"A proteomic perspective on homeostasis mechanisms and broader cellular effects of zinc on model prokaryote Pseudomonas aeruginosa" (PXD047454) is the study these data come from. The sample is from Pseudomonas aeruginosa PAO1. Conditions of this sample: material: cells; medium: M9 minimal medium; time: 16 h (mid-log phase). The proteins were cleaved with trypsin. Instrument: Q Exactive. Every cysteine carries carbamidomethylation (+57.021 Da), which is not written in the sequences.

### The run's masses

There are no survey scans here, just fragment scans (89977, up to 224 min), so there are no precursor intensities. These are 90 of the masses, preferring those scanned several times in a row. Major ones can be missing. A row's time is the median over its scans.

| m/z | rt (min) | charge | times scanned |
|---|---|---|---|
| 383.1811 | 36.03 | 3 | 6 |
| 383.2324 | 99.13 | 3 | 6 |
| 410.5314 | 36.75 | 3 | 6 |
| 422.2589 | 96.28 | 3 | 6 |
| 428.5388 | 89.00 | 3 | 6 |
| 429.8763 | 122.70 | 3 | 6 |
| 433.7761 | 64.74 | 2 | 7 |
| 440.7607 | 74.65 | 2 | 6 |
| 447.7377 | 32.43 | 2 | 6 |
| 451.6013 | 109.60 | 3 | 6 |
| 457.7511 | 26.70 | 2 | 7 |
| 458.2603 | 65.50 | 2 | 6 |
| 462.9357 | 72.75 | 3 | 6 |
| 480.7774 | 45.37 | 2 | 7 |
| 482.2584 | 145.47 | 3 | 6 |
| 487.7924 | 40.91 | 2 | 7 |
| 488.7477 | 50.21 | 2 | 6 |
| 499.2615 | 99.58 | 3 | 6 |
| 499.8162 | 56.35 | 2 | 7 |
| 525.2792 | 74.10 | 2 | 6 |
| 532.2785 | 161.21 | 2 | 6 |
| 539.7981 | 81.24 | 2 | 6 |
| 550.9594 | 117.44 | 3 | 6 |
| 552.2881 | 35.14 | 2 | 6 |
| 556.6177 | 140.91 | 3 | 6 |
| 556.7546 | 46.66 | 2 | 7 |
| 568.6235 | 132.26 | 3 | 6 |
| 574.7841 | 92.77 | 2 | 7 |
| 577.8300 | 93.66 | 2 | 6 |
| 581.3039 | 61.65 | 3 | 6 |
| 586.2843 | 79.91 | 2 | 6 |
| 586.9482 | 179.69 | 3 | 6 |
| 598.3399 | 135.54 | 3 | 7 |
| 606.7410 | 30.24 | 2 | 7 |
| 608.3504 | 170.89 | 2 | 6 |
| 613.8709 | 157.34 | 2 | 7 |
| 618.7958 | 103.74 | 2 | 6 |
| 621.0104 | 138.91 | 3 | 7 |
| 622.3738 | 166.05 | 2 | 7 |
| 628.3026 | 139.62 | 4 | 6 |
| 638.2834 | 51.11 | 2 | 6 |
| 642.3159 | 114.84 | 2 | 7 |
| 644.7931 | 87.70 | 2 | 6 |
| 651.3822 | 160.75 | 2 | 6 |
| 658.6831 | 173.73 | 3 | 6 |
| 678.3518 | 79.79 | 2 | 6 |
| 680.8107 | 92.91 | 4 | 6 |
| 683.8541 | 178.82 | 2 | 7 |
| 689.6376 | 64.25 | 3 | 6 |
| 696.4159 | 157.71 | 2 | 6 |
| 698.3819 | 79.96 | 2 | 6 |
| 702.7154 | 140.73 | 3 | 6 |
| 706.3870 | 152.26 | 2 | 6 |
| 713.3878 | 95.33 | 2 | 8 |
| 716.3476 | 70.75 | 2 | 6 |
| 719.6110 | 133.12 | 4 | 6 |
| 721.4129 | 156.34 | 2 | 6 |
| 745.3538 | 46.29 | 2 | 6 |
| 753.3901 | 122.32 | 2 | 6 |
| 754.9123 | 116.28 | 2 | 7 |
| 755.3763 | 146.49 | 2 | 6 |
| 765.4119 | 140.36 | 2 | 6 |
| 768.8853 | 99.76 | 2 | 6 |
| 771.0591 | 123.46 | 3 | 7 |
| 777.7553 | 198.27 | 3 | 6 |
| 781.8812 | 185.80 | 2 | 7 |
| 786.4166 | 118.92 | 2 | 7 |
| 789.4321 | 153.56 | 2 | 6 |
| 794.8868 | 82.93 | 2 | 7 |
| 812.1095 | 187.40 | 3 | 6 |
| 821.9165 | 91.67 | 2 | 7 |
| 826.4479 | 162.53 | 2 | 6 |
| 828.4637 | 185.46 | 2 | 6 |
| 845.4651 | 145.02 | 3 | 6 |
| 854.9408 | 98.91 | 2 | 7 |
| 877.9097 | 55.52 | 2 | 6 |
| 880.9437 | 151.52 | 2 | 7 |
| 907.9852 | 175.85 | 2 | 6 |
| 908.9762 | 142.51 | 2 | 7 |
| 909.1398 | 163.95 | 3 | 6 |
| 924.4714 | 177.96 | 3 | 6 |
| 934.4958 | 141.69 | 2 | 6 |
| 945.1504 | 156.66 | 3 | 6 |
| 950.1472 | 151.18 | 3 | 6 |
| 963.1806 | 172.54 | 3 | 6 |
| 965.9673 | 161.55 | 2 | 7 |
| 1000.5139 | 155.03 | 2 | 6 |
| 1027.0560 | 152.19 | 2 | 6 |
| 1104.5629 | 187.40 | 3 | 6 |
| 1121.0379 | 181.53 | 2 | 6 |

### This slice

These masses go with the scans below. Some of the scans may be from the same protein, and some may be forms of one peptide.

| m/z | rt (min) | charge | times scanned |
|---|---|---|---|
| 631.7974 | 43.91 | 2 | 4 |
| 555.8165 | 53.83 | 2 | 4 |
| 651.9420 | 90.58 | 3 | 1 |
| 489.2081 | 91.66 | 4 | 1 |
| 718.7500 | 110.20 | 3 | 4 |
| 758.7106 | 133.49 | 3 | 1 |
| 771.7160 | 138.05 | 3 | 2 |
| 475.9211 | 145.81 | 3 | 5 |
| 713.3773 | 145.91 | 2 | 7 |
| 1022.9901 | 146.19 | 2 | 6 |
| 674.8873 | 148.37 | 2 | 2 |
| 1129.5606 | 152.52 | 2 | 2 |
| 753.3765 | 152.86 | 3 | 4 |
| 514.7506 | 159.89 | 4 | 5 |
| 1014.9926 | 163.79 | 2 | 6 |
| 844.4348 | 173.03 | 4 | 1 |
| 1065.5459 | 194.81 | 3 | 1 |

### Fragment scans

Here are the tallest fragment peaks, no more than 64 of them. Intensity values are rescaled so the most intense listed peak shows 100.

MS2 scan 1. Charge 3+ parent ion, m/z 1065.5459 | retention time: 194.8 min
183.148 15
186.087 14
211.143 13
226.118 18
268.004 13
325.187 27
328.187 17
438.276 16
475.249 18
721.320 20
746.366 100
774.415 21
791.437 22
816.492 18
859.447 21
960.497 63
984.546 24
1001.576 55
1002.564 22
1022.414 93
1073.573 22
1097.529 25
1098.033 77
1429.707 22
Peaks accounted for: 475.249 is y4; 746.366 is y7 +GVD; 859.447 is y8 +I; 960.497 is y9 +T; 1073.573 is y10 +I; 1097.529 is y20^2+; 186.087 is b2 +GQ; 791.437 is b8; 1001.576 is b10 +PI; 774.415 is b8-NH3; 984.546 is b10-NH3; 183.148 is internal PL-CO; 211.143 is internal PL; 226.118 is internal QP; 325.187 is internal PLN; 328.187 is internal DVI; 721.320 is internal PPYTFD
Top candidate: GQPAPLNLPIPPYTFDADDVITIGVDQEKA
Match probability: 90%
Source protein: Ubiquinol-cytochrome c reductase iron-sulfur subunit (PA4431, Q9HVY4)

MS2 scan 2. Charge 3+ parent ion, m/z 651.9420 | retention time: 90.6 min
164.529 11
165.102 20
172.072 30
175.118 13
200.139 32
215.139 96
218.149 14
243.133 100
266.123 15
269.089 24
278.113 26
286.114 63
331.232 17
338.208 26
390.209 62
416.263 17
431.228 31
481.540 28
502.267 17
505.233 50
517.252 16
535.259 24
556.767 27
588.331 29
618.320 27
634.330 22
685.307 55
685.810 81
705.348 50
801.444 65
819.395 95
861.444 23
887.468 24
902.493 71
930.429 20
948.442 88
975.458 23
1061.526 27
Peaks accounted for: 175.118 is y1 +R; 416.263 is y4 +LAG; 975.458 is y9; 556.767 is y10^2+ +H; 685.307 is y12^2+ +PC; 278.113 is b3 +GGY; 685.810 is y12^2+ isotope
Top candidate: GGYFCPCHGSHYDLAGR
Match probability: 90%
Source protein: Ubiquinol-cytochrome c reductase iron-sulfur subunit (PA4431, Q9HVY4)

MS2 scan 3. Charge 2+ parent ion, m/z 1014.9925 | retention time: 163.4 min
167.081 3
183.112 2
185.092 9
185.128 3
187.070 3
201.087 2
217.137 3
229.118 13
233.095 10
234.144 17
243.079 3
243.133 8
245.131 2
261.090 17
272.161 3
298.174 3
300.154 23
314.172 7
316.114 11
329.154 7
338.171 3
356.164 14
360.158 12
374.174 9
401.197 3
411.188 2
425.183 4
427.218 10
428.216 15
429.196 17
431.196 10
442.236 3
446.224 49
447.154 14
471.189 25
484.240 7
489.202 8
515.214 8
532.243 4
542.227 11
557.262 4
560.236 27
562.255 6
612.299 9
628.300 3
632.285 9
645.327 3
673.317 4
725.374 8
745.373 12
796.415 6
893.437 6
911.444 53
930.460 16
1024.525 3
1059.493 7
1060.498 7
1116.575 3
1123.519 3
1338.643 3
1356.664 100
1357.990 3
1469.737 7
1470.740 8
Peaks accounted for: 234.144 is y2 +SK; 446.224 is y4 +PD; 632.285 is y6 +AD; 745.373 is y7 +L; 930.460 is y9 +GQ; 1059.493 is y10 +E; 1356.664 is y13 +PSL; 1469.737 is y14 +L; 261.090 is b2 +EM; 374.174 is b3 +L; 489.202 is b4 +D; 560.236 is b5 +A; 673.317 is b6 +L; 428.216 is y4-H2O; 429.196 is y4-NH3; 1338.643 is y13-H2O; 243.079 is b2-H2O; 356.164 is b3-H2O; 471.189 is b4-H2O; 542.227 is b5-H2O; 233.095 is a2; 532.243 is a5; 645.327 is a6; 167.081 is internal PS-H2O; 185.092 is internal PS; 185.128 is internal AL; 187.070 is internal DA; 217.137 is internal ML-CO; 229.118 is internal LD; 243.133 is internal LE; 245.131 is internal ML; 298.174 is internal LPS; 300.154 is internal LDA; 360.158 is internal MLD; 427.218 is internal PSLE; 431.196 is internal MLDA; 484.240 is internal PSLEG; 612.299 is internal PSLEGQ; 1060.498 is y10 isotope; 1470.740 is y14 isotope
Top candidate: EMLDALPSLEGQLADPDSK
Match probability: 99%
Source protein: Ubiquinol-cytochrome c reductase iron-sulfur subunit (PA4431, Q9HVY4)

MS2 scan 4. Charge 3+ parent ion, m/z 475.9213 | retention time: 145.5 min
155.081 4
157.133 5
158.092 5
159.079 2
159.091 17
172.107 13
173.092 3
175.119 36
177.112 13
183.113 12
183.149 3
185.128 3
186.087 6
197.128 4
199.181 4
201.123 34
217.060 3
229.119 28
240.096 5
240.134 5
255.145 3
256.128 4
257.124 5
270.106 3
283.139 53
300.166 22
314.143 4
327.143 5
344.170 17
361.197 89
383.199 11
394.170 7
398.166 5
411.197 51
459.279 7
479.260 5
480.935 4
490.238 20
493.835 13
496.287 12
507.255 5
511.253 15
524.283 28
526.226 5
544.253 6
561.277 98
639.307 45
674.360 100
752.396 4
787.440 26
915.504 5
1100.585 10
Peaks accounted for: 175.119 is y1 +R; 361.197 is y2 +W; 490.238 is y3 +E; 561.277 is y4 +A; 674.360 is y5 +I; 787.440 is y6 +I; 915.504 is y7 +Q; 1100.585 is y9 +GQ; 229.119 is b2 +ID; 511.253 is b5 +PGQ; 639.307 is b6 +Q; 752.396 is b7 +I; 158.092 is y1-NH3; 344.170 is y2-NH3; 544.253 is y4-NH3; 201.123 is a2; 155.081 is internal PG; 157.133 is internal IA-CO; 185.128 is internal IA; 186.087 is internal GQ; 257.124 is internal QQ; 270.106 is internal DPG; 283.139 is internal PGQ; 314.143 is internal GQQ; 398.166 is internal DPGQ; 411.197 is internal PGQQ; 524.283 is internal PGQQI; 159.091 is immonium W
Top candidate: IDPGQQIIAEWR
Match probability: 99%
Source protein: Ubiquinol-cytochrome c reductase iron-sulfur subunit (PA4431, Q9HVY4)

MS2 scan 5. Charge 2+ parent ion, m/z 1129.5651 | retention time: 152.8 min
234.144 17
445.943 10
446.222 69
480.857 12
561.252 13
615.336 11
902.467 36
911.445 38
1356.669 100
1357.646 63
Relative to scan 3, the neutral mass is about 229.15 Da heavier. Recurring here: scan 3's y2, y4 and y13. Moved by the same mass: that scan's b6 to 902.467 (b8 here).
Peaks accounted for: 234.144 is y2 +SK; 446.222 is y4 +PD; 561.252 is y5 +D; 1356.669 is y13; 902.467 is b8
Top candidate: TKEMLDALPSLEGQLADPDSK
Match probability: 60%
Alternatives: another sequence or form (40%)
Source protein: Ubiquinol-cytochrome c reductase iron-sulfur subunit (PA4431, Q9HVY4), if the peptide is right

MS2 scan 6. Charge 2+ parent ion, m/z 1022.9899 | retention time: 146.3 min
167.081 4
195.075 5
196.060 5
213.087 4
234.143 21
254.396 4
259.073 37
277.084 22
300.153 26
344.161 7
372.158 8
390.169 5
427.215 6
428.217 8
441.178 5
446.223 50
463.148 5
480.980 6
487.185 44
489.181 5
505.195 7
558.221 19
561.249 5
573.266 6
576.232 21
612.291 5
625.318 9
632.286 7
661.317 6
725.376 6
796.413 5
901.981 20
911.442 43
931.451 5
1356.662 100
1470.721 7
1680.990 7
Against scan 3, this peptide measures about 15.99 Da heavier. The peaks in common include that scan's y2, y4, y6 and y13. Moved by the same mass: scan 3's b2 to 277.084, b3 to 390.169, b4 to 505.195, b5 to 576.232.
Peaks accounted for: 234.143 is y2 +SK; 446.223 is y4 +PD; 561.249 is y5 +D; 632.286 is y6 +A; 1356.662 is y13; 277.084 is b2 +EM[Oxidation]; 390.169 is b3 +L; 505.195 is b4 +D; 576.232 is b5 +A; 428.217 is y4-H2O; 213.087 is b2-CH4SO; 259.073 is b2-H2O; 372.158 is b3-H2O; 487.185 is b4-H2O; 558.221 is b5-H2O; 625.318 is b6-CH4SO; 300.153 is internal LDA; 427.215 is internal PSLE
Top candidate: EM[Oxidation]LDALPSLEGQLADPDSK
Match probability: 99%
Source protein: Ubiquinol-cytochrome c reductase iron-sulfur subunit (PA4431, Q9HVY4)

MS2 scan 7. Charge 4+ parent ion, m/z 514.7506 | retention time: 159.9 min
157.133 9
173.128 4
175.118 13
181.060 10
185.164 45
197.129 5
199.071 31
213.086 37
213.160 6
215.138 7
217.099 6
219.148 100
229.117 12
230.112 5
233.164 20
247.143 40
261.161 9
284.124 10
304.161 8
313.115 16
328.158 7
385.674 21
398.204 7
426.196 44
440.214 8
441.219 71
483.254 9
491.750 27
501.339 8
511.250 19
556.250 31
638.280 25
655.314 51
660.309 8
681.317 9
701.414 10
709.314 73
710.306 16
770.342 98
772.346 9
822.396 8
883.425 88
Peaks accounted for: no ion series assigned
Top candidate: unassigned

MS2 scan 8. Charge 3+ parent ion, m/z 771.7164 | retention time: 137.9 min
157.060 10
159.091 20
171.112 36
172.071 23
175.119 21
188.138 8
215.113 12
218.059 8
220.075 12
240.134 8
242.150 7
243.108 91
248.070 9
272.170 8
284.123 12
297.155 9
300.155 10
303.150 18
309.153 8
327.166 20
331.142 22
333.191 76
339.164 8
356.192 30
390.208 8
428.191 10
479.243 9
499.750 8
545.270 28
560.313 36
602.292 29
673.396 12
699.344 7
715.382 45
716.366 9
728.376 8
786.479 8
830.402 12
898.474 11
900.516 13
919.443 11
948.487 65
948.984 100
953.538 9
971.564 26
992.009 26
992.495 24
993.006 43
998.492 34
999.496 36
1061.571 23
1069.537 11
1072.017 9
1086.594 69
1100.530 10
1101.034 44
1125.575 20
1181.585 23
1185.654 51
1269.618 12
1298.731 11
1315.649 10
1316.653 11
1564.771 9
Peaks accounted for: 333.191 is y2 +WK; 545.270 is y4 +PD; 602.292 is y5 +G; 715.382 is y6 +L; 830.402 is y7 +D; 998.492 is y9 +PA; 499.750 is y9^2+; 1069.537 is y10 +A; 948.487 is y17^2+; 992.009 is y18^2+ +S; 1072.017 is y19^2+ +C; 1100.530 is y20^2+ +G; 171.112 is b2 +LG; 331.142 is b3 +C; 919.443 is b8; 1315.649 is b12; 303.150 is a3; 240.134 is internal APA; 284.123 is internal PAD; 300.155 is internal EVA; 728.376 is internal PTFRPE; 159.091 is immonium W; 948.984 is y17^2+ isotope; 999.496 is y9 isotope; 1316.653 is b12 isotope
Top candidate: LGCSPTFRPEVAPADLGPDWK
Match probability: 99%
Source protein: Ubiquinol-cytochrome c reductase iron-sulfur subunit (PA4431, Q9HVY4)

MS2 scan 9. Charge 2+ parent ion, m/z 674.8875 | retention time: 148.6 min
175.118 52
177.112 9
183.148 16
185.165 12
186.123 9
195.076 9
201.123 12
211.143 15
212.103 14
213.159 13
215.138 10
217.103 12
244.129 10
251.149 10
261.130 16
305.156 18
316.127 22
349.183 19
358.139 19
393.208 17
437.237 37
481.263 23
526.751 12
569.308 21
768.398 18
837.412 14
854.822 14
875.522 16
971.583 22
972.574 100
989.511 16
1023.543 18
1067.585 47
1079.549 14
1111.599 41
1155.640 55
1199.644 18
Peaks accounted for: no ion series assigned
Top candidate: unidentified

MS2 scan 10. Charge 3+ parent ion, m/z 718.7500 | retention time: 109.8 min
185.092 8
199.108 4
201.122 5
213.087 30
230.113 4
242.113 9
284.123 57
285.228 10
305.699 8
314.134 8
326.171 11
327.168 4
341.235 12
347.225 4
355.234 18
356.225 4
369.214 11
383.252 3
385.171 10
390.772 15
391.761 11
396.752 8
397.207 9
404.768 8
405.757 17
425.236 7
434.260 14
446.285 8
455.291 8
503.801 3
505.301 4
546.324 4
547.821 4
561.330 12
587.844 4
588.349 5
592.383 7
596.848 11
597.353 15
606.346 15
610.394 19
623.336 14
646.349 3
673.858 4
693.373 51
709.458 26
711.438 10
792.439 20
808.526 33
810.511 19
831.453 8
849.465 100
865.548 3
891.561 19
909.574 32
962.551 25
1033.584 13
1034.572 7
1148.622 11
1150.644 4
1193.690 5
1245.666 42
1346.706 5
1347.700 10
Peaks accounted for: no ion series assigned
Top candidate: unassigned

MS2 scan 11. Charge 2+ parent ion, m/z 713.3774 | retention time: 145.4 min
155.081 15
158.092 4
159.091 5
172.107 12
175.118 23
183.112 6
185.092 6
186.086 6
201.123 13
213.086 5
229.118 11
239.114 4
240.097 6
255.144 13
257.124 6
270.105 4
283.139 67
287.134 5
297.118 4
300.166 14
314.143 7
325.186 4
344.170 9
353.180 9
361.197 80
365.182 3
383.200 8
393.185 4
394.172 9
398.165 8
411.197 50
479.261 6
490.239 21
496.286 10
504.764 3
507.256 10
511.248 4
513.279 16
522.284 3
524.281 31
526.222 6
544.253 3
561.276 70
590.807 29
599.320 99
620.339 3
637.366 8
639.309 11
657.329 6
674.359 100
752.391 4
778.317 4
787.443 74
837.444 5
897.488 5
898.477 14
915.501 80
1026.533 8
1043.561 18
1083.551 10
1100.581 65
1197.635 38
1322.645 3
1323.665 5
Same neutral mass as scan 4, at another charge and at about the same time. Recurring here: scan 4's y1, y2, y3, y4, y5, y6, y7 and y9.
Peaks accounted for: 175.118 is y1 +R; 361.197 is y2 +W; 490.239 is y3 +E; 561.276 is y4 +A; 674.359 is y5 +I; 787.443 is y6 +I; 915.501 is y7 +Q; 1043.561 is y8 +Q; 522.284 is y8^2+; 1100.581 is y9 +G; 1197.635 is y10 +P; 599.320 is y10^2+; 229.118 is b2 +ID; 511.248 is b5 +PGQ; 639.309 is b6 +Q; 752.391 is b7 +I; 158.092 is y1-NH3; 344.170 is y2-NH3; 544.253 is y4-NH3; 657.329 is y5-NH3; 897.488 is y7-H2O; 898.477 is y7-NH3; 1026.533 is y8-NH3; 513.279 is y8-H2O^2+; 1083.551 is y9-NH3; 590.807 is y10-NH3^2+; 365.182 is b4-H2O; 201.123 is a2; 155.081 is internal PG; 185.092 is internal DP-CO; 186.086 is internal GQ; 213.086 is internal DP; 257.124 is internal QQ; 283.139 is internal PGQ; 314.143 is internal GQQ; 398.165 is internal DPGQ; 411.197 is internal PGQQ; 524.281 is internal PGQQI; 637.366 is internal PGQQII; 159.091 is immonium W
Top candidate: IDPGQQIIAEWR
Match probability: 99%
Source protein: Ubiquinol-cytochrome c reductase iron-sulfur subunit (PA4431, Q9HVY4)

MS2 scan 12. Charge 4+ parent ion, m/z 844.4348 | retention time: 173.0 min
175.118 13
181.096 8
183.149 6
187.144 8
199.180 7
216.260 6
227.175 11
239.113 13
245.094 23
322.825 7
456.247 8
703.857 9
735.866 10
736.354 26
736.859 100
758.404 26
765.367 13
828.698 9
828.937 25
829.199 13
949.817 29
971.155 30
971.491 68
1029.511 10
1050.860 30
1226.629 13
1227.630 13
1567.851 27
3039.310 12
Peaks accounted for: no ion series assigned
Top candidate: none found

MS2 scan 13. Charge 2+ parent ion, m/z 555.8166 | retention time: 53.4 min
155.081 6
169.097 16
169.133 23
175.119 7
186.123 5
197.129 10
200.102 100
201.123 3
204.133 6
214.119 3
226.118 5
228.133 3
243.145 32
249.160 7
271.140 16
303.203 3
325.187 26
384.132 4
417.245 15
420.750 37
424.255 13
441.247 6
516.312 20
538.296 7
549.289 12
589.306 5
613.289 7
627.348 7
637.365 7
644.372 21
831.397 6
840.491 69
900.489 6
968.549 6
Peaks accounted for: 204.133 is y2 +GK; 303.203 is y3 +V; 417.245 is y4 +N; 516.312 is y5 +V; 644.372 is y6 +Q; 840.491 is y8 +PV; 420.750 is y8^2+; 968.549 is y10 +GA; 200.102 is b3 +AAG; 271.140 is b4 +A; 186.123 is y2-H2O; 627.348 is y6-NH3; 243.145 is a4; 169.097 is internal AP; 169.133 is internal PV-CO; 197.129 is internal PV; 214.119 is internal VN; 226.118 is internal GAP; 228.133 is internal VQ; 325.187 is internal PVQ; 424.255 is internal PVQV; 441.247 is internal VQVN; 538.296 is internal PVQVN; 637.365 is internal PVQVNV
Top candidate: AAGAPVQVNVGK
Match probability: 99%
Source protein: Ubiquinol-cytochrome c reductase iron-sulfur subunit (PA4431, Q9HVY4)

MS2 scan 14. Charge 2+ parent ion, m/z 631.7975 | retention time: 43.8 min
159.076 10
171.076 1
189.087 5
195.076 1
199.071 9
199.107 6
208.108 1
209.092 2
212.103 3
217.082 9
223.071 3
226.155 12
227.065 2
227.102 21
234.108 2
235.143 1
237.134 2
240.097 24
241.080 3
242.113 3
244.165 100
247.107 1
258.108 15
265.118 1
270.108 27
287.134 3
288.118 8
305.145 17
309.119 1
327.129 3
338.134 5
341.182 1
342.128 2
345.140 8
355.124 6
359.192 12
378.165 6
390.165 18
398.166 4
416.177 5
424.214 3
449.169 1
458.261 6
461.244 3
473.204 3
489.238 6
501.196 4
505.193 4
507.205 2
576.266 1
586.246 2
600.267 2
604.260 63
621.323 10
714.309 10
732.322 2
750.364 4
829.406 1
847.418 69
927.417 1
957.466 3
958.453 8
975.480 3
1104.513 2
Peaks accounted for: 244.165 is y2 +PK; 359.192 is y3 +D; 458.261 is y4 +V; 621.323 is y5 +Y; 750.364 is y6 +E; 847.418 is y7 +P; 424.214 is y7^2+; 975.480 is y8 +Q; 1104.513 is y9 +E; 159.076 is b2 +AS; 288.118 is b3 +E; 416.177 is b4 +Q; 226.155 is y2-H2O; 341.182 is y3-H2O; 829.406 is y7-H2O; 957.466 is y8-H2O; 958.453 is y8-NH3; 270.108 is b3-H2O; 398.166 is b4-H2O; 189.087 is internal SE-CO; 199.071 is internal SE-H2O; 199.107 is internal PE-CO; 209.092 is internal PE-H2O; 217.082 is internal SE; 227.102 is internal PE; 240.097 is internal EQ-H2O; 258.108 is internal EQ; 327.129 is internal SEQ-H2O; 345.140 is internal SEQ; 378.165 is internal YVD; 390.165 is internal PEY; 507.205 is internal EYVD; 604.260 is internal PEYVD
Top candidate: ASEQPEYVDPK
Match probability: 99%
Source protein: Ubiquinol-cytochrome c reductase iron-sulfur subunit (PA4431, Q9HVY4)

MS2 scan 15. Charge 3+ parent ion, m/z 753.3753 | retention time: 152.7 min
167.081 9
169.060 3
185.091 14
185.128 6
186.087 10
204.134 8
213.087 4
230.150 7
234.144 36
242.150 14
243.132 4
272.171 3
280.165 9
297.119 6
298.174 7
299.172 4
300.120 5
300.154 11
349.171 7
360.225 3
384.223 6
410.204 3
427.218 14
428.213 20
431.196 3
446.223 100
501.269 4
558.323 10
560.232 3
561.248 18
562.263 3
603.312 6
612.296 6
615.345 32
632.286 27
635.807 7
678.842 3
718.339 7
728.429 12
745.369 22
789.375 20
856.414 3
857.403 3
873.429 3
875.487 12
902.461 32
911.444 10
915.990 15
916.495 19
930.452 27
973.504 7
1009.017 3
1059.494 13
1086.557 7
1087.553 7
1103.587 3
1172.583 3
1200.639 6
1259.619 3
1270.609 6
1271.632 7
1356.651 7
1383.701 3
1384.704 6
Relative to scan 3, the neutral mass is about 229.13 Da heavier. The peaks in common include that scan's y2, y4, y6, y7, y9, y10 and y13. Moved by the same mass: scan 3's b3 to 603.312 (b5 here), b4 to 718.339 (b6 here), b5 to 789.375 (b7 here), b6 to 902.461 (b8 here).
Peaks accounted for: 234.144 is y2 +SK; 349.171 is y3 +D; 446.223 is y4 +P; 561.248 is y5 +D; 632.286 is y6 +A; 745.369 is y7 +L; 873.429 is y8 +Q; 930.452 is y9 +G; 1059.494 is y10 +E; 1172.583 is y11 +L; 1259.619 is y12 +S; 1356.651 is y13 +P; 678.842 is y13^2+; 230.150 is b2 +TK; 603.312 is b5 +EML; 718.339 is b6 +D; 789.375 is b7 +A; 902.461 is b8 +L; 1086.557 is b10 +PS; 428.213 is y4-H2O; 856.414 is y8-NH3; 167.081 is internal PS-H2O; 185.091 is internal PS; 185.128 is internal AL; 186.087 is internal GQ; 213.087 is internal DP; 242.150 is internal QL; 243.132 is internal LE; 280.165 is internal LPS-H2O; 298.174 is internal LPS; 299.172 is internal GQL; 300.120 is internal PDS; 300.154 is internal LDA; 427.218 is internal PSLE; 431.196 is internal MLDA; 612.296 is internal PSLEGQ; 1087.553 is b10 isotope
Top candidate: TKEMLDALPSLEGQLADPDSK
Match probability: 99%
Source protein: Ubiquinol-cytochrome c reductase iron-sulfur subunit (PA4431, Q9HVY4)

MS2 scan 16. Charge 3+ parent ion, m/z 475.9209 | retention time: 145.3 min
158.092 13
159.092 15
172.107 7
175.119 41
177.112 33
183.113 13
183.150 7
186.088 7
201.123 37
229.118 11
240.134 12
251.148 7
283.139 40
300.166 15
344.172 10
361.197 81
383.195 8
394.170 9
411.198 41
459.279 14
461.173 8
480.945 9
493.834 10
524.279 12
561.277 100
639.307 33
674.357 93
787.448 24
The same neutral mass as scan 11, at another charge and at about the same time. Recurring here: scan 11's b2, b6, y1, y2, y4, y5 and y6.
Peaks accounted for: 175.119 is y1 +R; 361.197 is y2 +W; 561.277 is y4 +AE; 674.357 is y5 +I; 787.448 is y6 +I; 229.118 is b2 +ID; 383.195 is b4 +PG; 639.307 is b6 +QQ; 158.092 is y1-NH3; 344.172 is y2-NH3; 201.123 is a2; 186.088 is internal GQ; 283.139 is internal PGQ; 411.198 is internal PGQQ; 524.279 is internal PGQQI; 159.092 is immonium W
Top candidate: IDPGQQIIAEWR
Match probability: 99%
Source protein: Ubiquinol-cytochrome c reductase iron-sulfur subunit (PA4431, Q9HVY4)

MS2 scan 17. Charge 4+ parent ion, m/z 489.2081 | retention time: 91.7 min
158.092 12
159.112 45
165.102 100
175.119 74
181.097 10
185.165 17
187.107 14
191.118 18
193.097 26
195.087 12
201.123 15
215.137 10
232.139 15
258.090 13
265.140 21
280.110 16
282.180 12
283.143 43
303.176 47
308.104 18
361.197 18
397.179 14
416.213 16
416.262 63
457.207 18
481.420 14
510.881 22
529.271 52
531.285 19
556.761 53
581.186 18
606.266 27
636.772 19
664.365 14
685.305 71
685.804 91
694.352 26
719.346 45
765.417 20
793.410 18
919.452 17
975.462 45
Same neutral mass as scan 2, in a different charge state. The peaks in common include scan 2's y1, y4, y9, y10^2+ and y12^2+.
Peaks accounted for: 175.119 is y1 +R; 232.139 is y2 +G; 303.176 is y3 +A; 416.262 is y4 +L; 531.285 is y5 +D; 694.352 is y6 +Y; 416.213 is y7^2+ +H; 975.462 is y9 +GS; 556.761 is y10^2+ +H; 636.772 is y11^2+ +C; 685.305 is y12^2+ +P; 457.207 is y12^3+; 158.092 is y1-NH3; 685.804 is y12^2+ isotope
Top candidate: GGYFCPCHGSHYDLAGR
Match probability: 99%
Source protein: Ubiquinol-cytochrome c reductase iron-sulfur subunit (PA4431, Q9HVY4)

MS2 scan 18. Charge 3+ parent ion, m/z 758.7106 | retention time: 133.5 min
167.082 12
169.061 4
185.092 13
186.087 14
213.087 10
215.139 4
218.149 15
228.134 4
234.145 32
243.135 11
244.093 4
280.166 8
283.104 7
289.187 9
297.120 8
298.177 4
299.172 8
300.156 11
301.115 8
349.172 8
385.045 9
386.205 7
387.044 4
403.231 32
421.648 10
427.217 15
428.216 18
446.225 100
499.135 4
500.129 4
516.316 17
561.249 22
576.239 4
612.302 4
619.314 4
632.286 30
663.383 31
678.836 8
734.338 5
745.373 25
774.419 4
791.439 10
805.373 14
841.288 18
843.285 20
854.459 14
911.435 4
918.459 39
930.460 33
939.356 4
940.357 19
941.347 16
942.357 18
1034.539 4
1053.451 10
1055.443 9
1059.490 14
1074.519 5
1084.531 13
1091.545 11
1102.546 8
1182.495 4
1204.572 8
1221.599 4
Relative to scan 15, the neutral mass is about 16.01 Da heavier. Recurring here: that scan's y3, y4, y5, y6, y7, y9, y10 and y13^2+. Shifted by that mass: scan 15's b5 to 619.314, b6 to 734.338, b7 to 805.373, b8 to 918.459, b10 to 1102.546.
Peaks accounted for: 234.145 is y2 +SK; 349.172 is y3 +D; 446.225 is y4 +P; 561.249 is y5 +D; 632.286 is y6 +A; 745.373 is y7 +L; 930.460 is y9 +GQ; 1059.490 is y10 +E; 678.836 is y13^2+ +PSL; 619.314 is b5; 734.338 is b6 +D; 805.373 is b7 +A; 918.459 is b8 +L; 1102.546 is b10 +PS; 428.216 is y4-H2O; 854.459 is b8-CH4SO; 1084.531 is b10-H2O; 167.082 is internal PS-H2O; 185.092 is internal PS; 186.087 is internal GQ; 213.087 is internal DP; 215.139 is internal LE-CO; 243.135 is internal LE; 280.166 is internal LPS-H2O; 298.177 is internal LPS; 299.172 is internal GQL; 300.156 is internal LDA; 427.217 is internal PSLE; 612.302 is internal PSLEGQ
Top candidate: TKEM[Oxidation]LDALPSLEGQLADPDSK
Match probability: 99%
Source protein: Ubiquinol-cytochrome c reductase iron-sulfur subunit (PA4431, Q9HVY4)

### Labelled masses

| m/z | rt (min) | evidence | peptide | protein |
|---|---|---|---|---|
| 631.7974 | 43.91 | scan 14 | ASEQPEYVDPK | Ubiquinol-cytochrome c reductase iron-sulfur subunit (Q9HVY4) |
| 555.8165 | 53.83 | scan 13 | AAGAPVQVNVGK | Ubiquinol-cytochrome c reductase iron-sulfur subunit (Q9HVY4) |
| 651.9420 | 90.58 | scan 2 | GGYFCPCHGSHYDLAGR | Ubiquinol-cytochrome c reductase iron-sulfur subunit (Q9HVY4) |
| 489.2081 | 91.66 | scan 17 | GGYFCPCHGSHYDLAGR | Ubiquinol-cytochrome c reductase iron-sulfur subunit (Q9HVY4) |
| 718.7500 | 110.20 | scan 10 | not assigned | - |
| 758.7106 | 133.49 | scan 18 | TKEM[Oxidation]LDALPSLEGQLADPDSK | Ubiquinol-cytochrome c reductase iron-sulfur subunit (Q9HVY4) |
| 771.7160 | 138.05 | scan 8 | LGCSPTFRPEVAPADLGPDWK | Ubiquinol-cytochrome c reductase iron-sulfur subunit (Q9HVY4) |
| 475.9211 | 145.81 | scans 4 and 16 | IDPGQQIIAEWR | Ubiquinol-cytochrome c reductase iron-sulfur subunit (Q9HVY4) |
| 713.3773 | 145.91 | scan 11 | IDPGQQIIAEWR | Ubiquinol-cytochrome c reductase iron-sulfur subunit (Q9HVY4) |
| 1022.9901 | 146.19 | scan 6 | EM[Oxidation]LDALPSLEGQLADPDSK | Ubiquinol-cytochrome c reductase iron-sulfur subunit (Q9HVY4) |
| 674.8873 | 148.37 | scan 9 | not assigned | - |
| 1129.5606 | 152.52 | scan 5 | TKEMLDALPSLEGQLADPDSK (uncertain) | Ubiquinol-cytochrome c reductase iron-sulfur subunit (Q9HVY4), if the peptide is right |
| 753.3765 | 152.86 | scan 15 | TKEMLDALPSLEGQLADPDSK | Ubiquinol-cytochrome c reductase iron-sulfur subunit (Q9HVY4) |
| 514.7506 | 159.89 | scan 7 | not assigned | - |
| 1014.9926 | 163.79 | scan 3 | EMLDALPSLEGQLADPDSK | Ubiquinol-cytochrome c reductase iron-sulfur subunit (Q9HVY4) |
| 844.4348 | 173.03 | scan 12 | not assigned | - |
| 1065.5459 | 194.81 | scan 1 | GQPAPLNLPIPPYTFDADDVITIGVDQEKA | Ubiquinol-cytochrome c reductase iron-sulfur subunit (Q9HVY4) |

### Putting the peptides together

- Scans 1, 2, 3, 4, 6, 8, 11, 13, 14, 15, 16, 17 and 18: 8 peptides of Ubiquinol-cytochrome c reductase iron-sulfur subunit (PA4431, Q9HVY4). These scans cover residues 45-68, 78-109, 127-164 and 168-197 of its 197 residues. Scan 5 may belong here too.